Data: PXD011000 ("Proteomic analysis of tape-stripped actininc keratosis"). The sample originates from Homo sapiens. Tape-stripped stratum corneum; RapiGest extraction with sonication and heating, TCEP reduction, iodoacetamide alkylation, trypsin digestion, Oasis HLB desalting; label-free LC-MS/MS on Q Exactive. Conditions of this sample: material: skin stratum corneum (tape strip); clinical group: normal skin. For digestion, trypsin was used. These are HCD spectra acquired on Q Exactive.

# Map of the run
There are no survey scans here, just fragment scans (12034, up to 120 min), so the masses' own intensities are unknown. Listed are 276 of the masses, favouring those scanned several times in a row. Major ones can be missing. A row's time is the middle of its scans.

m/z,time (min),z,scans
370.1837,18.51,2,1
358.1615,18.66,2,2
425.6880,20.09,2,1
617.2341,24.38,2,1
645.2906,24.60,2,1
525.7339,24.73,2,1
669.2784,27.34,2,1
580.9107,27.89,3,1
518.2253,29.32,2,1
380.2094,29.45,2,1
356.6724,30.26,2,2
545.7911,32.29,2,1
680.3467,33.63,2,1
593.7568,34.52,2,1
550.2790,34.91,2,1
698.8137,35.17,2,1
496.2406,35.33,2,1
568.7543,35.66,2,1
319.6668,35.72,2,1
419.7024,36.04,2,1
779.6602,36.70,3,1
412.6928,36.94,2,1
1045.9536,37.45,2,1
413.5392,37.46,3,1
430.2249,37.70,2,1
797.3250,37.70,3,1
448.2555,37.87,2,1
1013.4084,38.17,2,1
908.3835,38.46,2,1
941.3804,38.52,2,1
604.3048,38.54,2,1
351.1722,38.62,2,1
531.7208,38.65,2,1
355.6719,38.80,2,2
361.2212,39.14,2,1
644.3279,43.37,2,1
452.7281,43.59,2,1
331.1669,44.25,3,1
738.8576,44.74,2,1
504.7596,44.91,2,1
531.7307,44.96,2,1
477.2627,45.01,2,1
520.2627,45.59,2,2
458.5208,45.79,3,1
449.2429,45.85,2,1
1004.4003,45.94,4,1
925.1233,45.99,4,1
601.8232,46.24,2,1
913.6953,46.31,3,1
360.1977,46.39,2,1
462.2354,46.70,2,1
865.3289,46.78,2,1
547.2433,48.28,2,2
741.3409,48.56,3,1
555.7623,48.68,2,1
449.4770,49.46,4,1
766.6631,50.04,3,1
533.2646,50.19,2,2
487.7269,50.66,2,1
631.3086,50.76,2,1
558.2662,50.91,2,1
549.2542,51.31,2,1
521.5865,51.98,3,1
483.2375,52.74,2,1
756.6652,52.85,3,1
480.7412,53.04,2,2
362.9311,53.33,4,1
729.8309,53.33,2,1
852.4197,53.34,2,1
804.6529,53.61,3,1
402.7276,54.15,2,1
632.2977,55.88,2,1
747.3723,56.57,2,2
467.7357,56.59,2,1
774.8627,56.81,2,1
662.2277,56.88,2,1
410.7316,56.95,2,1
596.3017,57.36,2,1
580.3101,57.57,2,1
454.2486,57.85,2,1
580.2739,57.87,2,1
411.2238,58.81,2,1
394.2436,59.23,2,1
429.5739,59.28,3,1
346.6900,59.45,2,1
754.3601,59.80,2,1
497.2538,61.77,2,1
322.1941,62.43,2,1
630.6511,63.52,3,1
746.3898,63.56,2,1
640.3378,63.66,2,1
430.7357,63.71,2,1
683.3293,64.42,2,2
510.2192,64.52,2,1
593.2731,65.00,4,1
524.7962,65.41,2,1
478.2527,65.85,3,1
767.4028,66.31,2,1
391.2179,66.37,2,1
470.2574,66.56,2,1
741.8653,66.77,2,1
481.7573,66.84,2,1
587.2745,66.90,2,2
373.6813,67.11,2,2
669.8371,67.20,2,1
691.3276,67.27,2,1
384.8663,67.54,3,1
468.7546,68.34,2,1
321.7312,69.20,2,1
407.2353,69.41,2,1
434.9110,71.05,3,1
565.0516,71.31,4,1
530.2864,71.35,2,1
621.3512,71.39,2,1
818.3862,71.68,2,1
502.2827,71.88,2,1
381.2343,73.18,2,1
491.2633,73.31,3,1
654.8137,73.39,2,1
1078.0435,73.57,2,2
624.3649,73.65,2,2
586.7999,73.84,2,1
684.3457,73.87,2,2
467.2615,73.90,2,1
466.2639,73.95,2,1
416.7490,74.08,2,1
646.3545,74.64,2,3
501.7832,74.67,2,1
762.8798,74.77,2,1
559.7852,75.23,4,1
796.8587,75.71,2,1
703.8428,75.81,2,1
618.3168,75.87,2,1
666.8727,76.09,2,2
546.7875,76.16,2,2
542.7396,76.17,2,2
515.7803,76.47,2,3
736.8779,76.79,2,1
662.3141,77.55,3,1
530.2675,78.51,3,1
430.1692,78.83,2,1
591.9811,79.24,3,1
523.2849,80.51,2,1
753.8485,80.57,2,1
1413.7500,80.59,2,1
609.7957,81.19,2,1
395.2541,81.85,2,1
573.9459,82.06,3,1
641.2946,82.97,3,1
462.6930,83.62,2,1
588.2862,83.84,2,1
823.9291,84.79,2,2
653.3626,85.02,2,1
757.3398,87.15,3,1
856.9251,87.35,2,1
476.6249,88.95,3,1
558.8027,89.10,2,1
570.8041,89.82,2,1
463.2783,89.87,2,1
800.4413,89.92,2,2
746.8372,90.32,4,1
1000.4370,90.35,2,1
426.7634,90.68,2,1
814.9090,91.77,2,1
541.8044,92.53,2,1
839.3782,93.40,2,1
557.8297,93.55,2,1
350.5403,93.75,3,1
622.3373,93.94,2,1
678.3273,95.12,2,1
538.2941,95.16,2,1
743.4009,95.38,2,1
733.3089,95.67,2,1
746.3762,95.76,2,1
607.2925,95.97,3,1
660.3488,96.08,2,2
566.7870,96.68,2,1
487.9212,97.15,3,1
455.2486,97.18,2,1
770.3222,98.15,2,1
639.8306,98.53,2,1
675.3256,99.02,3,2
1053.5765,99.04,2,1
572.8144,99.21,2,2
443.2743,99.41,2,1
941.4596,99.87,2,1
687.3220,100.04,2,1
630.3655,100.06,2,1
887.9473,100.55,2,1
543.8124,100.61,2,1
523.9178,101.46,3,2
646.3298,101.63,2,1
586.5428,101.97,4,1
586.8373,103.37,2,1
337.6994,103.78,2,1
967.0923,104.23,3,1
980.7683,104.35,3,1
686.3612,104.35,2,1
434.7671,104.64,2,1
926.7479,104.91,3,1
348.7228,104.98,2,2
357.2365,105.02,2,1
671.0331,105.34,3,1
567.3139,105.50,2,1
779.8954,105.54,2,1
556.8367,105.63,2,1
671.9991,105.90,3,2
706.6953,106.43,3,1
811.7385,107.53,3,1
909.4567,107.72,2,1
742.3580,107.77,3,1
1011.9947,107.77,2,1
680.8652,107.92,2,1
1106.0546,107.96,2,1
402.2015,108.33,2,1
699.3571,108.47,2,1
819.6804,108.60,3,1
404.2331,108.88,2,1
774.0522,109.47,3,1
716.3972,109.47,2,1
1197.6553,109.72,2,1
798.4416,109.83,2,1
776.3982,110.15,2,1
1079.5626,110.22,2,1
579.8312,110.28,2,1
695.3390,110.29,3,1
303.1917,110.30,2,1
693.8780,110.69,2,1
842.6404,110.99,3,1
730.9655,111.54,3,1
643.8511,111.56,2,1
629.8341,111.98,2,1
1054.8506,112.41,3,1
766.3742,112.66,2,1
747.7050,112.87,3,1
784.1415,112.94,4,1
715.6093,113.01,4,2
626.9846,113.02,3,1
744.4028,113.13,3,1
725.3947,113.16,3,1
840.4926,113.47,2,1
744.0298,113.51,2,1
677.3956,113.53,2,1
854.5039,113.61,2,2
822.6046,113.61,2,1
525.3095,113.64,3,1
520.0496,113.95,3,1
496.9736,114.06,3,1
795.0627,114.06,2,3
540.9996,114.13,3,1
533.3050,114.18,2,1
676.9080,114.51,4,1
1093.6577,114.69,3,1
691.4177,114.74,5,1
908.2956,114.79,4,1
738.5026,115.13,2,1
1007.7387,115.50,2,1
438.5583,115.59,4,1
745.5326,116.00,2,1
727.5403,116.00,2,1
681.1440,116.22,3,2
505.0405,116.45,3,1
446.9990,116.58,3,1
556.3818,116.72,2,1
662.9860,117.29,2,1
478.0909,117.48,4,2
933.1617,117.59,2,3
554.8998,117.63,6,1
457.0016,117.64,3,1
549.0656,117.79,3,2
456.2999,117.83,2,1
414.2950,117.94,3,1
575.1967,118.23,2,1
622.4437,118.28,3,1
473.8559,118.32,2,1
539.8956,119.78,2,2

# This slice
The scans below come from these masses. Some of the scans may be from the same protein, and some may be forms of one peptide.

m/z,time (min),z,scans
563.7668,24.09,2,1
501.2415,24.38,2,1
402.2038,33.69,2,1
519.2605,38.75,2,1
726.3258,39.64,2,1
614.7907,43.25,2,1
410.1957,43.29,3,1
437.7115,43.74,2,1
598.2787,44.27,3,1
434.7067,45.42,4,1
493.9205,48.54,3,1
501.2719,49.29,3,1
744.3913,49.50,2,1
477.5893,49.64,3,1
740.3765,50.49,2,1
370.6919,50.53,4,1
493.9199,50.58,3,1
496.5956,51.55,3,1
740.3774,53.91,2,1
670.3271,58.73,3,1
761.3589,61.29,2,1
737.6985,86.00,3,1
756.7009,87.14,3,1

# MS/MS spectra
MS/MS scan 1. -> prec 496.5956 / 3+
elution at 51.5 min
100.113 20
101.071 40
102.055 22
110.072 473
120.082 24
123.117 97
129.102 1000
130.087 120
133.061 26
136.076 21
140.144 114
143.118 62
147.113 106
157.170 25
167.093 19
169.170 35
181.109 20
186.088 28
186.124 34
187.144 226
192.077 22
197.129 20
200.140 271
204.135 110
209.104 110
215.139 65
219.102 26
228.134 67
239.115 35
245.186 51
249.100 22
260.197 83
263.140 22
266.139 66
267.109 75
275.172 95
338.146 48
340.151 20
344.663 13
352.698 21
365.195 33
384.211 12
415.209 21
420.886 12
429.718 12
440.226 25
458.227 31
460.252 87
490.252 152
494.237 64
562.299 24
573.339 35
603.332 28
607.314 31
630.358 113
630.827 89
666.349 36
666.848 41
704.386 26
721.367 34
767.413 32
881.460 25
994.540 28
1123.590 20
Peak annotations:
101.07,immonium Q
102.06,immonium E
110.07,immonium H
129.10,a1
130.09,y1-NH3
147.11,y1
181.11,AH-CO internal
186.09,GQ internal
186.12,y2-H2O
200.14,a2
204.14,y2
209.10,AH internal
228.13,b2
239.12,HE-CO internal
249.10,HE-H2O internal
267.11,HE internal
275.17,y3
338.15,AHE internal
365.20,b3
384.21,y8^2
420.89,y12^3
429.72,b7^2
458.23,b8^2
460.25,y5
494.24,b4
562.30,y11^2
573.34,y6
607.31,b5
630.36,y7
630.83,y12^2
666.35,y13^2
666.85,y13^2 13C
721.37,b6
767.41,y8
881.46,y9
994.54,y10
1123.59,y11
Possible peptides:
  [Carbamidomethyl]-VAHEINHGIGQAGK	0.85
Source protein: Suprabasin (SBSN, Q6UWP8)

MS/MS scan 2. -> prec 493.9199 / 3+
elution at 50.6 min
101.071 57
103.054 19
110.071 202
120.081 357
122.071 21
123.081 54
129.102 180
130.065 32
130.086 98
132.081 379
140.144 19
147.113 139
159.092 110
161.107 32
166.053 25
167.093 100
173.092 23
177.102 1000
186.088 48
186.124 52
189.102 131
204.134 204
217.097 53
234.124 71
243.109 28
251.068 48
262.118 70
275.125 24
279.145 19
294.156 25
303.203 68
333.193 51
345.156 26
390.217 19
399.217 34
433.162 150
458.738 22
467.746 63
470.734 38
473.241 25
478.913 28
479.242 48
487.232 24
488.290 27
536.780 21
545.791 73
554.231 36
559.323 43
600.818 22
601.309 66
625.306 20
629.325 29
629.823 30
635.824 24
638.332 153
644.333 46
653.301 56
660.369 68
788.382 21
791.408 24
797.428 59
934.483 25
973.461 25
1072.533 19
Peak annotations:
101.07,immonium Q
110.07,immonium H
120.08,immonium F
129.10,y1-H2O
130.09,y1-NH3
147.11,y1
173.09,TA internal
177.10,a1
186.09,GQ internal
186.12,y2-H2O
204.13,y2
234.12,a2
243.11,GQG internal
262.12,b2
275.13,HH internal
294.16,GVH internal
303.20,y3
399.22,y8^2
458.74,y9-H2O^2
467.75,y9^2
545.79,y11^2
559.32,y6
600.82,y12-H2O^2
601.31,y12-NH3^2
629.33,y13-H2O^2
629.82,y13-NH3^2
638.33,y13^2
660.37,y7
797.43,y8
934.48,y9
Possible peptides:
  [Carbamidomethyl]-FGQGVHHTAGQVGK	0.85
Source protein: Suprabasin (SBSN, Q6UWP8)

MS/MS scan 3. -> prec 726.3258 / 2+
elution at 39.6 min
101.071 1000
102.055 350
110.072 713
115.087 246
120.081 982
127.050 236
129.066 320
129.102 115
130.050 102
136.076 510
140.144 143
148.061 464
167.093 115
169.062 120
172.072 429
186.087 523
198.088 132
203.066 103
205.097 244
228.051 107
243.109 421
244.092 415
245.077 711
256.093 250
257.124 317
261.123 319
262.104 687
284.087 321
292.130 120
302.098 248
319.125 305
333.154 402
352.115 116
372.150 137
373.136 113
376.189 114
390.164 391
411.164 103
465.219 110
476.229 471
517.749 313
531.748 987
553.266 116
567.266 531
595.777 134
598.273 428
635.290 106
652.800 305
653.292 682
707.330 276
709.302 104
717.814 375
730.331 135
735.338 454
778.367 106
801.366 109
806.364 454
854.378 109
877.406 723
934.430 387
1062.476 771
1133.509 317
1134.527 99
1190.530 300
Peak annotations:
101.07,immonium Q
102.06,immonium E
110.07,immonium H
120.08,immonium F
129.07,GA internal
130.05,y1-H2O
148.06,y1
172.07,GN internal
186.09,GQ internal
205.10,b2
243.11,GQG internal
244.09,y2-H2O
245.08,y2-NH3
257.12,QGA internal
262.10,y2
302.10,y3-NH3
319.13,y3
333.15,b3
372.15,y4-H2O
373.14,y4-NH3
390.16,y4
531.75,b11^2
567.27,b12^2
595.78,b13^2
598.27,b6
652.80,b14^2
717.81,precursor-NH3^2
735.34,b7
806.36,b8
854.38,y9
877.41,b9
934.43,b10
1062.48,b11
1133.51,b12
1190.53,b13
Possible peptides:
  FGQGAHHAAGQAGNE	0.95
Source protein: Suprabasin (SBSN, Q6UWP8)

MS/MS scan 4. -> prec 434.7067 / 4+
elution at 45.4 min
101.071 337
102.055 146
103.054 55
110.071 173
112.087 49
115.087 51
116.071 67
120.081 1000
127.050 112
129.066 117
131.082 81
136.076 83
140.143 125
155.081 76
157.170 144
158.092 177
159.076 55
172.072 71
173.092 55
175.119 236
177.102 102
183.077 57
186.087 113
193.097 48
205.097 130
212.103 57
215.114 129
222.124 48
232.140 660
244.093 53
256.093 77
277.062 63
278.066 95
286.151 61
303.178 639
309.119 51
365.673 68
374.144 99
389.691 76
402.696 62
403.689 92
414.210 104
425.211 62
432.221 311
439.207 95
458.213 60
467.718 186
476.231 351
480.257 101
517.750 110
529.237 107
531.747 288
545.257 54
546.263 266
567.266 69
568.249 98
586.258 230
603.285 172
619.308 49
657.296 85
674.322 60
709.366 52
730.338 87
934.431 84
Relative to scan 3, this peptide measures about 284.16 Da heavier. Shared peaks include scan 3's b2, b10, b11^2 and b12^2. Moved by the same mass: scan 3's y1 to 432.22 (y4 here), y2 to 546.26 (y5 here), y3 to 603.29 (y6 here), y4 to 674.32 (y7 here).
Peak annotations:
101.07,immonium Q
102.06,immonium E
110.07,immonium H
112.09,immonium R-NH3
120.08,immonium F
129.07,GA internal
158.09,y1-NH3
172.07,GN internal
175.12,y1
177.10,a2
186.09,GQ internal
205.10,b2
215.11,y2-NH3
232.14,y2
244.09,NE internal
286.15,y3-NH3
303.18,y3
403.69,b8^2
414.21,y4-H2O
432.22,y4
439.21,b9^2
467.72,b10^2
529.24,y5-NH3
531.75,b11^2
546.26,y5
567.27,b12^2
586.26,y6-NH3
603.29,y6
657.30,y7-NH3
674.32,y7
934.43,b10
Possible peptides:
  FGQGAHHAAGQAGNEAGR	0.99
Source protein: Suprabasin (SBSN, Q6UWP8)

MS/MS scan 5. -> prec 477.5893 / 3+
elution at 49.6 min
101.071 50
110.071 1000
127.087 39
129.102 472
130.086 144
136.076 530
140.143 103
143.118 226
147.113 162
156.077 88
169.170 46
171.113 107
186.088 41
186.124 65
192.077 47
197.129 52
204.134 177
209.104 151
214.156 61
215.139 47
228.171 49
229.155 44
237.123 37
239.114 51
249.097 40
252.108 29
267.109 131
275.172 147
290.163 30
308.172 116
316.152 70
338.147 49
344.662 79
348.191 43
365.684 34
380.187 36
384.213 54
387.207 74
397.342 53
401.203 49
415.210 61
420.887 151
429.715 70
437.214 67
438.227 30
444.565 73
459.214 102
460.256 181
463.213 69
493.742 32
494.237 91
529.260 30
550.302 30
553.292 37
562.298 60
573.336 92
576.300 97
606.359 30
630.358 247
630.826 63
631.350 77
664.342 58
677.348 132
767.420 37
Compared with scan 1, this peptide measures about 57.02 Da lighter. Recurring here: that scan's y5, y6, y7, y8, y8^2, y11^2, y12^2 and y12^3. Shifted by that mass: that scan's b2 to 171.11, b3 to 308.17, b4 to 437.21, b5 to 550.30, b6 to 664.34.
Peak annotations:
101.07,immonium Q
110.07,immonium H
129.10,y1-H2O
130.09,y1-NH3
143.12,a2
147.11,y1
171.11,b2
186.09,GQ internal
186.12,y2-H2O
204.13,y2
209.10,AH internal
239.11,HE-CO internal
249.10,HE-H2O internal
252.11,NH internal
267.11,HE internal
275.17,y3
290.16,b3-H2O
308.17,b3
338.15,AHE internal
384.21,y8^2
401.20,b7^2
420.89,y12^3
429.72,b8^2
437.21,b4
444.57,y13^3
460.26,y5
494.24,HEIN internal
550.30,b5
553.29,y11-H2O^2
562.30,y11^2
573.34,y6
630.36,y7
630.83,y12^2
664.34,b6
767.42,y8
Possible peptides:
  VAHEINHGIGQAGK	0.99
Source protein: Suprabasin (SBSN, Q6UWP8)

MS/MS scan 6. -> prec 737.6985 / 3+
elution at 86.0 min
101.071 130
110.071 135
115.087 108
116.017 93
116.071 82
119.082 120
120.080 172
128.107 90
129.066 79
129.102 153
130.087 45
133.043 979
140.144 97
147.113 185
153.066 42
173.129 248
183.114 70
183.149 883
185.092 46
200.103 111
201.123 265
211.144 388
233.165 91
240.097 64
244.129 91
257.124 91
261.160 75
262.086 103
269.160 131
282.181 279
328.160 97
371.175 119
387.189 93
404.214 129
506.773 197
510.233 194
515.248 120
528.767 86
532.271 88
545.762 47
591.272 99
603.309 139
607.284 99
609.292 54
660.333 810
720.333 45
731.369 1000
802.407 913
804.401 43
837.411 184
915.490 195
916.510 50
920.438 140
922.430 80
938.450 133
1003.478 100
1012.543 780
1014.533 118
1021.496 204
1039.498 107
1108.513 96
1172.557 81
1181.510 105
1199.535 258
Peak annotations:
101.07,immonium Q
110.07,immonium H
129.07,AG internal
129.10,y1-H2O
130.09,y1-NH3
133.04,immonium C(cam)
147.11,y1
173.13,a2
183.11,b2-H2O
183.15,PL-CO internal
200.10,AQ internal
201.12,b2
211.14,PL internal
257.12,QQ internal
262.09,TC[Carbamidomethyl] internal
282.18,PLA internal
328.16,AQQ internal
371.18,C[Carbamidomethyl]PL internal
387.19,y3-NH3
404.21,y3
506.77,y10^2
510.23,b5
515.25,y4-NH3
532.27,y4
591.27,b11-H2O^2
603.31,y5
609.29,b6
660.33,y6
731.37,y7
802.41,y8
837.41,b8
915.49,y9
920.44,b9-H2O
938.45,b9
1012.54,y10
1021.50,b10-H2O
1039.50,b10
1181.51,b11-H2O
1199.54,b11
Possible peptides:
  VTGDHVDLTTC[Carbamidomethyl]PLAAGAQQEK	0.99
Source protein: Cystatin-M (CST6, Q15828)

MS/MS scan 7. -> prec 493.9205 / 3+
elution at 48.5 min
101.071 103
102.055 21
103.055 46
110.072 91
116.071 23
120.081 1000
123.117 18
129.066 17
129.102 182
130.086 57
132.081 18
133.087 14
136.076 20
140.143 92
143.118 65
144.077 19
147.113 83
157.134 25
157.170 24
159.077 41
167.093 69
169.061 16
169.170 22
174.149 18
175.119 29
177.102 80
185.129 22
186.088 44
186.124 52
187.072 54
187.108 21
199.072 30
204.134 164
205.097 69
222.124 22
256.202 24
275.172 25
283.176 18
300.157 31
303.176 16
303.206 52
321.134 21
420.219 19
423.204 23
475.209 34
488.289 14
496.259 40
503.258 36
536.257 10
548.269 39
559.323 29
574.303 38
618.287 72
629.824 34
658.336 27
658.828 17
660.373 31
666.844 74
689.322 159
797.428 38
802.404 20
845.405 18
The same precursor as scan 2, but 2 min earlier. A modification may sit on another residue here, which would move the fragments between the two sites. The peaks in common include that scan's y1, y2, y3, y6, y7 and y8.
Peak annotations:
101.07,immonium Q
110.07,immonium H
120.08,immonium F
129.07,AG internal
129.10,y1-H2O
130.09,y1-NH3
147.11,y1
177.10,a2
186.09,GQ internal
186.12,y2-H2O
187.11,y2-NH3
204.13,y2
205.10,b2
303.21,y3
488.29,y5
496.26,y9^2
559.32,y6
574.30,y11^2
629.82,y12-NH3^2
658.34,y13-NH3^2
660.37,y7
666.84,y13^2
797.43,y8
Possible peptides:
  FGQGVH[Carbamidomethyl]HTAGQVGK	0.70
Source protein: Suprabasin (SBSN, Q6UWP8), if the peptide is right

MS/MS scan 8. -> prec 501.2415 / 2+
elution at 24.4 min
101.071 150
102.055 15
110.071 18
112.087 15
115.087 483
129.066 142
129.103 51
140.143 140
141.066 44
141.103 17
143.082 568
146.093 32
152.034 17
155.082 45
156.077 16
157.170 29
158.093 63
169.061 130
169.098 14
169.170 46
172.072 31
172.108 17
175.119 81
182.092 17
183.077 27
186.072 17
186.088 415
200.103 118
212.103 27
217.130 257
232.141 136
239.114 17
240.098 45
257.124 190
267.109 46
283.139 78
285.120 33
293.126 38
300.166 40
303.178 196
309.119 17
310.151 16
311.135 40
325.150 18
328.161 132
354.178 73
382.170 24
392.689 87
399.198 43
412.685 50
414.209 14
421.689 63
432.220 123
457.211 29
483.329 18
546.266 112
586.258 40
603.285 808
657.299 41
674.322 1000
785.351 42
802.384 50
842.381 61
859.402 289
Relative to scan 4, the neutral mass is about 734.33 Da lighter. Shared peaks include scan 4's y1, y2, y3, y4, y5, y6 and y7. Shifted by that mass: scan 4's b10 to 200.10 (b3 here).
Peak annotations:
101.07,immonium Q
102.06,immonium E
112.09,immonium R-NH3
115.09,a2
129.07,AG internal
143.08,b2
158.09,y1-NH3
172.07,GN internal
172.11,a3
175.12,y1
182.09,b3-H2O
186.09,GQ internal
200.10,b3
232.14,y2
257.12,AGQ internal
300.17,a4
303.18,y3
310.15,b4-H2O
311.14,b4-NH3
328.16,b4
382.17,b5-NH3
392.69,y8-H2O^2
399.20,b5
414.21,y4-H2O
421.69,y9-NH3^2
432.22,y4
457.21,y10-NH3^2
546.27,y5
586.26,y6-NH3
603.29,y6
657.30,y7-NH3
674.32,y7
785.35,y8-NH3
802.38,y8
842.38,y9-NH3
859.40,y9
Possible peptides:
  AAGQAGNEAGR	0.99
Source protein: Suprabasin (SBSN, Q6UWP8)

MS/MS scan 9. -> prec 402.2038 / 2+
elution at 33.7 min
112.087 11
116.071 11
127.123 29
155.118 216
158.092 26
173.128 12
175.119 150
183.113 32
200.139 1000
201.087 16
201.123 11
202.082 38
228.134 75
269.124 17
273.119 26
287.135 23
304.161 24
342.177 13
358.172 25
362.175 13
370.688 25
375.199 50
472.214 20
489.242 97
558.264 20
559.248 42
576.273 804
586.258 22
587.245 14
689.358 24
Peak annotations:
112.09,immonium R-NH3
158.09,y1-NH3
173.13,LS-CO internal
175.12,y1
183.11,LS-H2O internal
200.14,a2
201.09,AE internal
201.12,LS internal
202.08,SN internal
228.13,b2
273.12,SNA internal
287.14,y2-NH3
304.16,y2
358.17,y3-NH3
375.20,y3
472.21,y4-NH3
489.24,y4
558.26,y5-H2O
559.25,y5-NH3
576.27,y5
689.36,y6
Possible peptides:
  [Carbamidomethyl]-GLSNAER	0.90
Source protein: Suprabasin (SBSN, Q6UWP8)

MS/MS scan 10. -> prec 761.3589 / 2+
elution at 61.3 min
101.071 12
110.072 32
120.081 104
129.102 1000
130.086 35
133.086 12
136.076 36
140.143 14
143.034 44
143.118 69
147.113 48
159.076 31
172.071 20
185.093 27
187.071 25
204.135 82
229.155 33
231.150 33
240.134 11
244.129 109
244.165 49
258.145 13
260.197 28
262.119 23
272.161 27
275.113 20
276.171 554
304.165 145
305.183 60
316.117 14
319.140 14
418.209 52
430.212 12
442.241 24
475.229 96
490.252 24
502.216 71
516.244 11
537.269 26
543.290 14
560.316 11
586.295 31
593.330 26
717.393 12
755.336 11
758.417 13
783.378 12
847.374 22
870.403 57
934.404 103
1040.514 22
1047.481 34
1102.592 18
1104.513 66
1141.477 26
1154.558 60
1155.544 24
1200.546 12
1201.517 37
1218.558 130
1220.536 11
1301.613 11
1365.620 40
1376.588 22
Peak annotations:
110.07,immonium H
120.08,immonium F
129.10,a1
130.09,y1-NH3
147.11,y1
159.08,TG internal
172.07,NG internal
204.14,y2
240.13,GLS-H2O internal
258.15,GLS internal
262.12,FN internal
276.17,a2
304.17,b2
305.18,y3
319.14,FNG internal
418.21,b3
442.24,y4
475.23,b4
586.30,y6
783.38,y8-CH4SO
847.37,y8
870.40,y9-CH4SO
934.40,y9
1040.51,y11-CH4SO
1047.48,y10
1104.51,y11
1154.56,y12-CH4SO
1200.55,y12-H2O
1201.52,y12-NH3
1218.56,y12
1365.62,y13
Possible peptides:
  [Carbamidomethyl]-VFNGLSNM[Oxidation]GSHTGK	0.85
Source protein: Suprabasin (SBSN, Q6UWP8)

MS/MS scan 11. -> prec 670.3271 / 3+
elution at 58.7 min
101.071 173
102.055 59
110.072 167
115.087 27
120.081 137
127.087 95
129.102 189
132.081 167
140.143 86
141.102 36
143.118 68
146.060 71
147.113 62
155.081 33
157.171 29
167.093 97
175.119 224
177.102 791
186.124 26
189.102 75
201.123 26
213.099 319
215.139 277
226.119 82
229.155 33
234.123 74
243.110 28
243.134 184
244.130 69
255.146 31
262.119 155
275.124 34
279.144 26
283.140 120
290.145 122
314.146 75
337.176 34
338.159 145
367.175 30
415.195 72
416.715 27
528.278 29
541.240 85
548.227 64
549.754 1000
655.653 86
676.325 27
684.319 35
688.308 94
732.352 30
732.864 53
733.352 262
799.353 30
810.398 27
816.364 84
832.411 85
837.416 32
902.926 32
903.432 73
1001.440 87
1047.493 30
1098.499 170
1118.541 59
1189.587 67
Peak annotations:
101.07,immonium Q
102.06,immonium E
110.07,immonium H
120.08,immonium F
175.12,y1
177.10,a1
234.12,a2
243.11,GQG internal
262.12,b2
290.15,y2
367.18,y6^2
416.72,y7^2
548.23,y4
676.33,y5
732.35,y13^2
733.35,y6
810.40,y15^2
832.41,y7
902.93,y17^2
1047.49,y9
1118.54,y10
1189.59,y11
Possible peptides:
  [Carbamidomethyl]-FGQGVHHAASQVGKEEDR	0.85
Source protein: Suprabasin (SBSN, Q6UWP8)

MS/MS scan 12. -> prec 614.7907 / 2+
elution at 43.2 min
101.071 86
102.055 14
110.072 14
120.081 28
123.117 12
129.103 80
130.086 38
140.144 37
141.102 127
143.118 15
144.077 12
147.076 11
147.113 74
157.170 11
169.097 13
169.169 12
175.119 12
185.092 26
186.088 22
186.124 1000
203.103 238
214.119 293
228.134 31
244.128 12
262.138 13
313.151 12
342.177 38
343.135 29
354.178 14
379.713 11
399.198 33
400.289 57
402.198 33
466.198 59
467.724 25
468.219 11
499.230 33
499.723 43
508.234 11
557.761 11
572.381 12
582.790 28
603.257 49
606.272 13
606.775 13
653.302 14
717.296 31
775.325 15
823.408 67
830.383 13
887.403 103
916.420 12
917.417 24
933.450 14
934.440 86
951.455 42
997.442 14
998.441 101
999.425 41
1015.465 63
Peak annotations:
101.07,immonium Q
110.07,immonium H
129.10,y1-H2O
130.09,y1-NH3
147.11,y1
186.09,QG internal
186.12,a2
214.12,b2
228.13,VQ internal
244.13,y2-H2O
262.14,y2
342.18,b3
399.20,b4
402.20,b8-NH3^2
466.20,y4
499.23,y9-H2O^2
499.72,y9-NH3^2
508.23,y9^2
557.76,y10^2
582.79,precursor-CH4SO^2
603.26,y5
606.27,precursor-NH3^2
606.78,precursor-NH3^2 13C
653.30,y6-CH4SO
717.30,y6
823.41,y8-CH4SO
830.38,y7
887.40,y8
997.44,y9-H2O
998.44,y9-NH3
1015.47,y9
Possible peptides:
  [Carbamidomethyl]-GVQGLNHGM[Oxidation]DK	0.85
Source protein: Suprabasin (SBSN, Q6UWP8)

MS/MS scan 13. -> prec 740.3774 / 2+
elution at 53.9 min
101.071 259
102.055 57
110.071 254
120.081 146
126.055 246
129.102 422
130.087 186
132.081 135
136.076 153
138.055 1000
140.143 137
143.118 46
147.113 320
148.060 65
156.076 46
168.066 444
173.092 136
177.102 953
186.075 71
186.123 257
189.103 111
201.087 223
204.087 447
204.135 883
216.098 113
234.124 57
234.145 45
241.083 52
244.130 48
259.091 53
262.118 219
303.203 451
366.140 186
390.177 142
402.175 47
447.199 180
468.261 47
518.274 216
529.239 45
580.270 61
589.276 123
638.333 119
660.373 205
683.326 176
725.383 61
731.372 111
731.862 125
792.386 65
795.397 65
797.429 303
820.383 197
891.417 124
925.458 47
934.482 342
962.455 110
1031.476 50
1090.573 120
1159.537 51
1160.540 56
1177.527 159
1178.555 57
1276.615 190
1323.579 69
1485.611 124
Against scan 11, this peptide measures about 529.22 Da lighter. Shared peaks include that scan's b2. Moved by the same mass: scan 11's y6 to 204.14 (y2 here), y11 to 660.37 (y7 here).
Peak annotations:
101.07,immonium Q
110.07,immonium H
120.08,immonium F
129.10,y1-H2O
130.09,y1-NH3
147.11,y1
177.10,a1
186.12,y2-H2O
204.14,y2
216.10,SQ internal
234.12,a2
262.12,b2
303.20,y3
390.18,b3
447.20,b4
529.24,b5-NH3
580.27,b11-H2O^2
589.28,b11^2
638.33,y13^2
660.37,y7
683.33,b6
731.37,precursor-H2O^2
731.86,precursor-NH3^2
792.39,a7
797.43,y8
820.38,b7
891.42,b8
934.48,y9
962.46,b9
1031.48,b10-H2O
1090.57,y11
1159.54,b11-H2O
1160.54,b11-H2O 13C
1276.62,b12
Possible peptides:
  [Carbamidomethyl]-FGQGVHHAASQVGK	0.90
Source protein: Suprabasin (SBSN, Q6UWP8)

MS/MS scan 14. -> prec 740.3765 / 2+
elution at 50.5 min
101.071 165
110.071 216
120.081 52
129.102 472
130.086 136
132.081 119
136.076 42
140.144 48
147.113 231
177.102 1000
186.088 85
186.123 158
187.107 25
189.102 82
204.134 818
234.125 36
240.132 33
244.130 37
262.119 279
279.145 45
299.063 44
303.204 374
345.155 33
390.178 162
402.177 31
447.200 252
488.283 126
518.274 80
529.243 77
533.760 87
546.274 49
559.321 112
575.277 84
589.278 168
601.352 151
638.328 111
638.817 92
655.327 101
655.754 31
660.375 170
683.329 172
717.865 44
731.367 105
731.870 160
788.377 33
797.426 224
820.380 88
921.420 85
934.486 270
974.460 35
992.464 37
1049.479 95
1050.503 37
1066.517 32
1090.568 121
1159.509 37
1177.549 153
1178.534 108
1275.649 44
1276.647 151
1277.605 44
Same neutral mass as scan 2, in a different charge state and at about the same time. The peaks in common include that scan's y1, y2, y3, y6, y7, y8, y9 and y13^2.
Peak annotations:
101.07,immonium Q
110.07,immonium H
120.08,immonium F
129.10,y1-H2O
130.09,y1-NH3
147.11,y1
177.10,a1
186.09,GQ internal
186.12,y2-H2O
187.11,y2-NH3
204.13,y2
234.13,a2
262.12,b2
303.20,y3
390.18,b3
402.18,b7-NH3^2
447.20,b4
488.28,y5
518.27,a5
529.24,b5-NH3
546.27,b5
559.32,y6
589.28,b11^2
638.33,y13^2
638.82,b12^2
655.33,a6
660.38,y7
683.33,b6
731.37,precursor-H2O^2
731.87,precursor-NH3^2
797.43,y8
820.38,b7
921.42,b8
934.49,y9
974.46,b9-H2O
992.46,b9
1049.48,b10
1090.57,y11
1177.55,b11
1275.65,y13
Possible peptides:
  [Carbamidomethyl]-FGQGVHHTAGQVGK	0.90
Source protein: Suprabasin (SBSN, Q6UWP8)

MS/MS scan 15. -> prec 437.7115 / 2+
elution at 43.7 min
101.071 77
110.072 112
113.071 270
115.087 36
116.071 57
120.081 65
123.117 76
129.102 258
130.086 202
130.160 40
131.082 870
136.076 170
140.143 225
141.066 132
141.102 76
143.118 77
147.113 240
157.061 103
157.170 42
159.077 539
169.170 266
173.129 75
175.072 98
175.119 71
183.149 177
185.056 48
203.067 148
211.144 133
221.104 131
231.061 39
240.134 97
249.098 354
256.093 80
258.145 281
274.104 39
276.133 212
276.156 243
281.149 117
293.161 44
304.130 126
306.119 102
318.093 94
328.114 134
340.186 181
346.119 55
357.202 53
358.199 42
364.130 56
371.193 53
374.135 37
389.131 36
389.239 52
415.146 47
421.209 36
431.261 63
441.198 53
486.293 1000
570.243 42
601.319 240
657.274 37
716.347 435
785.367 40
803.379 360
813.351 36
Peak annotations:
129.10,y1-H2O
130.09,y1-NH3
131.08,a2
141.07,b2-H2O
147.11,y1
159.08,b2
175.07,SD-CO internal
183.15,PI-CO internal
185.06,SD-H2O internal
203.07,SD internal
211.14,PI internal
231.06,DD internal
256.09,b3-H2O
258.15,y2-H2O
274.10,b3
276.16,y2
318.09,SDD internal
328.11,DDP internal
340.19,PIE internal
389.13,b4
389.24,y3
415.15,SDDP internal
441.20,DDPI internal
486.29,y4
601.32,y5
716.35,y6
785.37,y7-H2O
803.38,y7
Possible peptides:
  ASDDPIEK	0.99
Source protein: Suprabasin (SBSN, Q6UWP8)

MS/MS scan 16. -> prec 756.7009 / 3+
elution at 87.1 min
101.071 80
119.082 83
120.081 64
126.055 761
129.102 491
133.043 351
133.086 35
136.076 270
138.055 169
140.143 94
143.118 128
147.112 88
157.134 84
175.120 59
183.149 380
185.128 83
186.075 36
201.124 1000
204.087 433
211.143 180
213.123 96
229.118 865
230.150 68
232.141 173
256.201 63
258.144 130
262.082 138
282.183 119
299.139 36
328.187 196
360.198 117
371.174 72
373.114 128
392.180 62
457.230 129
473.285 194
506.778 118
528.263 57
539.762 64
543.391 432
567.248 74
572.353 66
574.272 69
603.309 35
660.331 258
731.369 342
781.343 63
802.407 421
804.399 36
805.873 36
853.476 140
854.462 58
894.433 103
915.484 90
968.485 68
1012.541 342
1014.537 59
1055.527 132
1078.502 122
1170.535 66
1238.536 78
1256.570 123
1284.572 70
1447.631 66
Peak annotations:
101.07,immonium Q
129.10,y1-H2O
133.04,immonium C(cam)
147.11,y1
201.12,b2
230.15,a3
258.14,b3
282.18,PLA internal
328.19,VDL internal
371.17,C[Carbamidomethyl]PL internal
506.78,y10^2
539.76,b10-H2O^2
567.25,b5
603.31,y5
660.33,y6
731.37,y7
781.34,b7
802.41,y8
894.43,b8
915.48,y9
1012.54,y10
1078.50,b10-H2O
1238.54,b11-H2O
1256.57,b11
Possible peptides:
  VTGDH[Carbamidomethyl]VDLTTC[Carbamidomethyl]PLAAGAQQEK	0.35
  [Carbamidomethyl]-VTGDHVDLTTC[Carbamidomethyl]PLAAGAQQEK	0.35
The site of the modification is ambiguous.
Source protein: Cystatin-M (CST6, Q15828), if the peptide is right

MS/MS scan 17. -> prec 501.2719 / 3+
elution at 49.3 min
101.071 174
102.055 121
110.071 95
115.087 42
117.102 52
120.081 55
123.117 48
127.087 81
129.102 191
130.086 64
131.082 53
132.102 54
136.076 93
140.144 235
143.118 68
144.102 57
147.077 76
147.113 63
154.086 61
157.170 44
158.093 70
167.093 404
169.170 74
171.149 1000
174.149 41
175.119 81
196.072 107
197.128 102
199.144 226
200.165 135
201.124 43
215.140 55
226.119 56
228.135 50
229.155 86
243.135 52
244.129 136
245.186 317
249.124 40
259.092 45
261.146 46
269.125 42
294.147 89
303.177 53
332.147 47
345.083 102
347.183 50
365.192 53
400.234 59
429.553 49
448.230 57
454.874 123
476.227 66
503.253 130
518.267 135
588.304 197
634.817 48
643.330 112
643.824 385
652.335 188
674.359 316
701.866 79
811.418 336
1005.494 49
Peak annotations:
101.07,immonium Q
110.07,immonium H
158.09,y1-NH3
171.15,a2
175.12,y1
199.14,b2
226.12,GVS-H2O internal
228.14,VQ internal
244.13,GVS internal
303.18,y3
332.15,H[Carbamidomethyl]H internal
365.19,GLH[Carbamidomethyl] internal
503.25,y9^2
518.27,y5
588.30,y11^2
643.33,y12-H2O^2
643.82,y12-NH3^2
652.34,y12^2
674.36,y7
701.87,y13^2
811.42,y8
1005.49,y9
Possible peptides:
  VVQGLH[Carbamidomethyl]HGVSQAGR	0.75
Source protein: Suprabasin (SBSN, Q6UWP8), if the peptide is right

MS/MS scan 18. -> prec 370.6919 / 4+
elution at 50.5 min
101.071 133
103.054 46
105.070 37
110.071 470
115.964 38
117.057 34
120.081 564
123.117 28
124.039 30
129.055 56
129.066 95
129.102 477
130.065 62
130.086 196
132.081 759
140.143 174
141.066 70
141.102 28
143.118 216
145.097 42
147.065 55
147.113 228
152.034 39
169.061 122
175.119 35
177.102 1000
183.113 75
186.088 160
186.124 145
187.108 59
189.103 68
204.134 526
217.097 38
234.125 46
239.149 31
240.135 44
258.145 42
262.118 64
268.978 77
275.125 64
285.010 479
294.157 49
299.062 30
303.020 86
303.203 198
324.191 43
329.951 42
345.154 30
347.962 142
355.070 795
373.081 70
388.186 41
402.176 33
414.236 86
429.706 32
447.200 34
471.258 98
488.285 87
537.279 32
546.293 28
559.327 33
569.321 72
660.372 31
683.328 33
Same neutral mass as scan 14, in a different charge state and at about the same time. Shared peaks include scan 14's b4, b6, y1, y2, y3, y5, y6 and y7.
Peak annotations:
101.07,immonium Q
110.07,immonium H
120.08,immonium F
129.07,AG internal
129.10,y1-H2O
130.09,y1-NH3
147.11,y1
177.10,a1
186.09,GQ internal
186.12,y2-H2O
187.11,y2-NH3
204.13,y2
234.13,a2
262.12,b2
275.13,HH internal
294.16,GVH internal
303.20,y3
414.24,y4-NH3
447.20,b4
471.26,y5-NH3
488.29,y5
537.28,y11-NH3^2
559.33,y6
660.37,y7
683.33,b6
Possible peptides:
  [Carbamidomethyl]-FGQGVHHTAGQVGK	0.70
Source protein: Suprabasin (SBSN, Q6UWP8), if the peptide is right

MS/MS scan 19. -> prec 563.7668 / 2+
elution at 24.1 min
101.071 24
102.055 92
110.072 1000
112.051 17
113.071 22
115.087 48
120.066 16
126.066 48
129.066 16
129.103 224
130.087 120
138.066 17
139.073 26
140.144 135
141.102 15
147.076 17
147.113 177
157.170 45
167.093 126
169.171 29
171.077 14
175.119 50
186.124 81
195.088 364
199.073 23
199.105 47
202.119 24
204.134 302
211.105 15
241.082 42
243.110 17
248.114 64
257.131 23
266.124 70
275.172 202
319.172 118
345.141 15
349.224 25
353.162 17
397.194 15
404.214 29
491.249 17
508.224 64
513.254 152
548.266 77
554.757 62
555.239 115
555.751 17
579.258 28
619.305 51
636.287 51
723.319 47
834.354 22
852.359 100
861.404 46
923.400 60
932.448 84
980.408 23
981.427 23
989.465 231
Peak annotations:
101.07,immonium Q
102.06,immonium E
110.07,immonium H
129.07,GA internal
129.10,y1-H2O
130.09,y1-NH3
147.11,y1
167.09,a2
186.12,y2-H2O
195.09,b2
204.13,y2
243.11,NQ internal
248.11,b3-H2O
266.12,b3
275.17,y3
345.14,AGSE internal
353.16,b8-H2O^2
404.21,y4
491.25,y5
508.22,b5
548.27,y6
554.76,precursor-H2O^2
579.26,b6
619.31,y7
636.29,b7
723.32,b8
834.35,b9-H2O
852.36,b9
861.40,y9
923.40,b10
932.45,y10
980.41,b11
989.47,y11
Possible peptides:
  HGANQAGSEAGK	0.99
Source protein: Suprabasin (SBSN, Q6UWP8)

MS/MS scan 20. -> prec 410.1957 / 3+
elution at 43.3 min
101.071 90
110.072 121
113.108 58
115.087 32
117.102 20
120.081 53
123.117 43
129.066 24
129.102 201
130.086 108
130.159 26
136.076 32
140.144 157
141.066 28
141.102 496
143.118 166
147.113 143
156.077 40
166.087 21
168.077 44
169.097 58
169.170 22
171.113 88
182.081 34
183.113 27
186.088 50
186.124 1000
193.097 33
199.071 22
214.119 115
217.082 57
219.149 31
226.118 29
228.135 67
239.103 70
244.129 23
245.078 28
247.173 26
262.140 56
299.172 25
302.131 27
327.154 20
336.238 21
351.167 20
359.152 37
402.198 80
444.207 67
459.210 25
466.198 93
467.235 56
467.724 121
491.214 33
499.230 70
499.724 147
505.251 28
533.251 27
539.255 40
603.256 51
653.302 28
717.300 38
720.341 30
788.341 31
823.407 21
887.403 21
The same neutral mass as scan 12, in a different charge state and at about the same time. Shared peaks include that scan's b2, y1, y2, y4, y5, y6 and y8.
Peak annotations:
101.07,immonium Q
110.07,immonium H
129.10,y1-H2O
130.09,y1-NH3
143.12,GL-CO internal
147.11,y1
171.11,GL internal
186.09,QG internal
186.12,a2
214.12,b2
228.14,VQ internal
244.13,y2-H2O
262.14,y2
299.17,QGL internal
302.13,y5^2
327.15,y6-CH4SO^2
359.15,y6^2
402.20,b8-NH3^2
444.21,y8^2
466.20,y4
499.23,y9-H2O^2
499.72,y9-NH3^2
539.26,y5-CH4SO
603.26,y5
653.30,y6-CH4SO
717.30,y6
823.41,y8-CH4SO
887.40,y8
Possible peptides:
  [Carbamidomethyl]-GVQGLNHGM[Oxidation]DK	0.70
Source protein: Suprabasin (SBSN, Q6UWP8), if the peptide is right

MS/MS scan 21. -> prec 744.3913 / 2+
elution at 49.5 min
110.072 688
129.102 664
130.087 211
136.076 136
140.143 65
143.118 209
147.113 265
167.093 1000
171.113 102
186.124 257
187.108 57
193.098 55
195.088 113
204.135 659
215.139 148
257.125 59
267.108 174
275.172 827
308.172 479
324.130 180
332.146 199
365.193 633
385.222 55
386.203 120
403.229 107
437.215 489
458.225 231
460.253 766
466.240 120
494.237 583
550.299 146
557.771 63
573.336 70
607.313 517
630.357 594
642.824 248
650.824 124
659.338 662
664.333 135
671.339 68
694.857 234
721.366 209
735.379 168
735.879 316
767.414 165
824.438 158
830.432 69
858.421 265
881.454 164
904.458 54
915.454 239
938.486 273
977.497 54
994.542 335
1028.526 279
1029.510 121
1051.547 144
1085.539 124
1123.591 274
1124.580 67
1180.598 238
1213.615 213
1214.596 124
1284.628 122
Peak annotations:
110.07,immonium H
129.10,y1-H2O
130.09,y1-NH3
143.12,a2
147.11,y1
167.09,HG-CO internal
171.11,b2
186.12,y2-H2O
187.11,y2-NH3
195.09,HG internal
204.14,y2
257.13,GQA internal
275.17,y3
308.17,HGI internal
324.13,H[Carbamidomethyl]E internal
365.19,b3
385.22,y4-H2O
386.20,y4-NH3
403.23,y4
437.22,H[Carbamidomethyl]EI internal
458.23,b8^2
460.25,y5
466.24,a4
494.24,b4
573.34,y6
607.31,b5
630.36,y7
642.82,b12^2
650.82,y12-NH3^2
659.34,y12^2
671.34,b13^2
694.86,y13^2
721.37,b6
735.38,precursor-H2O^2
735.88,precursor-NH3^2
767.41,y8
830.43,a7
858.42,b7
881.45,y9
915.45,b8
994.54,y10
1028.53,b9
1085.54,b10
1123.59,y11
1213.62,b11
1284.63,b12
Possible peptides:
  VAH[Carbamidomethyl]EINHGIGQAGK	0.35
  VAHEINH[Carbamidomethyl]GIGQAGK	0.35
  VAHE[Carbamidomethyl]INHGIGQAGK	0.05
The site of the modification is ambiguous.
Source protein: Suprabasin (SBSN, Q6UWP8), if the peptide is right

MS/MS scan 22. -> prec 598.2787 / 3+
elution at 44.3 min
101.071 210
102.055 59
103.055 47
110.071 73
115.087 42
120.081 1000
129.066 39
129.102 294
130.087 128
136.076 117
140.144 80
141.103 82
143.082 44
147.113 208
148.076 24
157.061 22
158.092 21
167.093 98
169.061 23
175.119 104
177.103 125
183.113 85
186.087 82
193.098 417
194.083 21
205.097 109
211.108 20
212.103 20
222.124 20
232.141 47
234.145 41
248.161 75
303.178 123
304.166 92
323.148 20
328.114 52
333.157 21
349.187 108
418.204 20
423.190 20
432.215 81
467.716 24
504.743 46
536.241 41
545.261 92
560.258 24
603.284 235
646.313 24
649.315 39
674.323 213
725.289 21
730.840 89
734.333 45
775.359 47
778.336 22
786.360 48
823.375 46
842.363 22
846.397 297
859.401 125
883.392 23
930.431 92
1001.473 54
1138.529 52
Compared with scan 4, the neutral mass is about 57.02 Da heavier. Shared peaks include scan 4's b2, y1, y2, y3, y4, y6 and y7. Shifted by that mass, divided by the ion's charge: that scan's b9^2 to 467.72, b11^2 to 560.26.
Peak annotations:
101.07,immonium Q
102.06,immonium E
110.07,immonium H
115.09,AA-CO internal
120.08,immonium F
129.07,GA internal
143.08,AA internal
158.09,y1-NH3
175.12,y1
177.10,a2
186.09,GQ internal
205.10,b2
232.14,y2
303.18,y3
323.15,GAH[Carbamidomethyl] internal
333.16,b3
423.19,b8-H2O^2
432.22,y4
467.72,b9^2
560.26,b11^2
603.28,y6
674.32,y7
730.84,y15^2
786.36,y16-NH3^2
823.38,y17^2
842.36,y9-NH3
859.40,y9
930.43,y10
1001.47,y11
1138.53,y12
Possible peptides:
  FGQGAH[Carbamidomethyl]HAAGQAGNEAGR	0.65
  FGQGAHH[Carbamidomethyl]AAGQAGNEAGR	0.10
The site of the modification is ambiguous.
Source protein: Suprabasin (SBSN, Q6UWP8), if the peptide is right

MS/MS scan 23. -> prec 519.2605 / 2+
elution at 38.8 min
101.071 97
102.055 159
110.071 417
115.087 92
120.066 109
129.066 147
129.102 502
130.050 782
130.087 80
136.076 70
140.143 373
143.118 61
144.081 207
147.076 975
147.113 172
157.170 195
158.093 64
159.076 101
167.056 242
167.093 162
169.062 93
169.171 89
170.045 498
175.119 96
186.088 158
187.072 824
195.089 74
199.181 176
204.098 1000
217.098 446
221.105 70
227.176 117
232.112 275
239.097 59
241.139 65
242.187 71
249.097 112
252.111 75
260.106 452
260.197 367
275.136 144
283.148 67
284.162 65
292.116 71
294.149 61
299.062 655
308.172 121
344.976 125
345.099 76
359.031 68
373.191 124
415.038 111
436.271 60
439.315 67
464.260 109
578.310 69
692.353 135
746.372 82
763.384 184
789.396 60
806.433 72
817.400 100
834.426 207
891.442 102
Peak annotations:
101.07,immonium Q
110.07,immonium H
129.07,y1-H2O
130.05,y1-NH3
143.12,a2
147.08,y1
167.09,GH-CO internal
186.09,y2-H2O
187.07,y2-NH3
195.09,GH internal
204.10,y2
252.11,GHG internal
275.14,y3
308.17,b3
373.19,b8-H2O^2
464.26,b5
578.31,b6
692.35,b7
763.38,b8
817.40,b9-NH3
834.43,b9
891.44,b10
Possible peptides:
  LGHGVNNAAGQ	0.99
Source protein: Suprabasin (SBSN, Q6UWP8)

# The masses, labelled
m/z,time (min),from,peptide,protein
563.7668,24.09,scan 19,HGANQAGSEAGK,SBSN
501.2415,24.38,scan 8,AAGQAGNEAGR,SBSN
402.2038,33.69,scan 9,[Carbamidomethyl]-GLSNAER,SBSN
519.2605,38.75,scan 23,LGHGVNNAAGQ,SBSN
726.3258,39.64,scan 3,FGQGAHHAAGQAGNE,SBSN
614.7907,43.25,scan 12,[Carbamidomethyl]-GVQGLNHGM[Oxidation]DK,SBSN
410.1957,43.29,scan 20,[Carbamidomethyl]-GVQGLNHGM[Oxidation]DK (uncertain),"SBSN, if the peptide is right"
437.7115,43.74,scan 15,ASDDPIEK,SBSN
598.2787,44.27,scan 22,FGQGAH[Carbamidomethyl]HAAGQAGNEAGR (uncertain),"SBSN, if the peptide is right"
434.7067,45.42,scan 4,FGQGAHHAAGQAGNEAGR,SBSN
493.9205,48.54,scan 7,FGQGVH[Carbamidomethyl]HTAGQVGK (uncertain),"SBSN, if the peptide is right"
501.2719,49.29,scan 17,VVQGLH[Carbamidomethyl]HGVSQAGR (uncertain),"SBSN, if the peptide is right"
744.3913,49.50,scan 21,VAH[Carbamidomethyl]EINHGIGQAGK (only a guess),"SBSN, if the peptide is right"
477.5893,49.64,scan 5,VAHEINHGIGQAGK,SBSN
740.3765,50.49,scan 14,[Carbamidomethyl]-FGQGVHHTAGQVGK,SBSN
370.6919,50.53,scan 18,[Carbamidomethyl]-FGQGVHHTAGQVGK (uncertain),"SBSN, if the peptide is right"
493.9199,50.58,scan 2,[Carbamidomethyl]-FGQGVHHTAGQVGK,SBSN
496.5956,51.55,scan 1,[Carbamidomethyl]-VAHEINHGIGQAGK,SBSN
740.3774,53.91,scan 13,[Carbamidomethyl]-FGQGVHHAASQVGK,SBSN
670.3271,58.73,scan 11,[Carbamidomethyl]-FGQGVHHAASQVGKEEDR,SBSN
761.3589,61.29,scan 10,[Carbamidomethyl]-VFNGLSNM[Oxidation]GSHTGK,SBSN
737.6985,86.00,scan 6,VTGDHVDLTTC[Carbamidomethyl]PLAAGAQQEK,CST6
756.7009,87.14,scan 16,VTGDH[Carbamidomethyl]VDLTTC[Carbamidomethyl]PLAAGAQQEK (only a guess),"CST6, if the peptide is right"

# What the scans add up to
- Scans 1, 2, 3, 4, 5, 8, 9, 10, 11, 12, 13, 14, 15, 19 and 23: 13 peptides of Suprabasin (SBSN, Q6UWP8). These scans cover residues 24-31, 39-45, 68-81, 86-110, 115-125, 140-151, 159-169, 242-259, 278-291 and 386-403 of its 590 residues. Scans 7, 17, 18, 20, 21 and 22 may belong here too.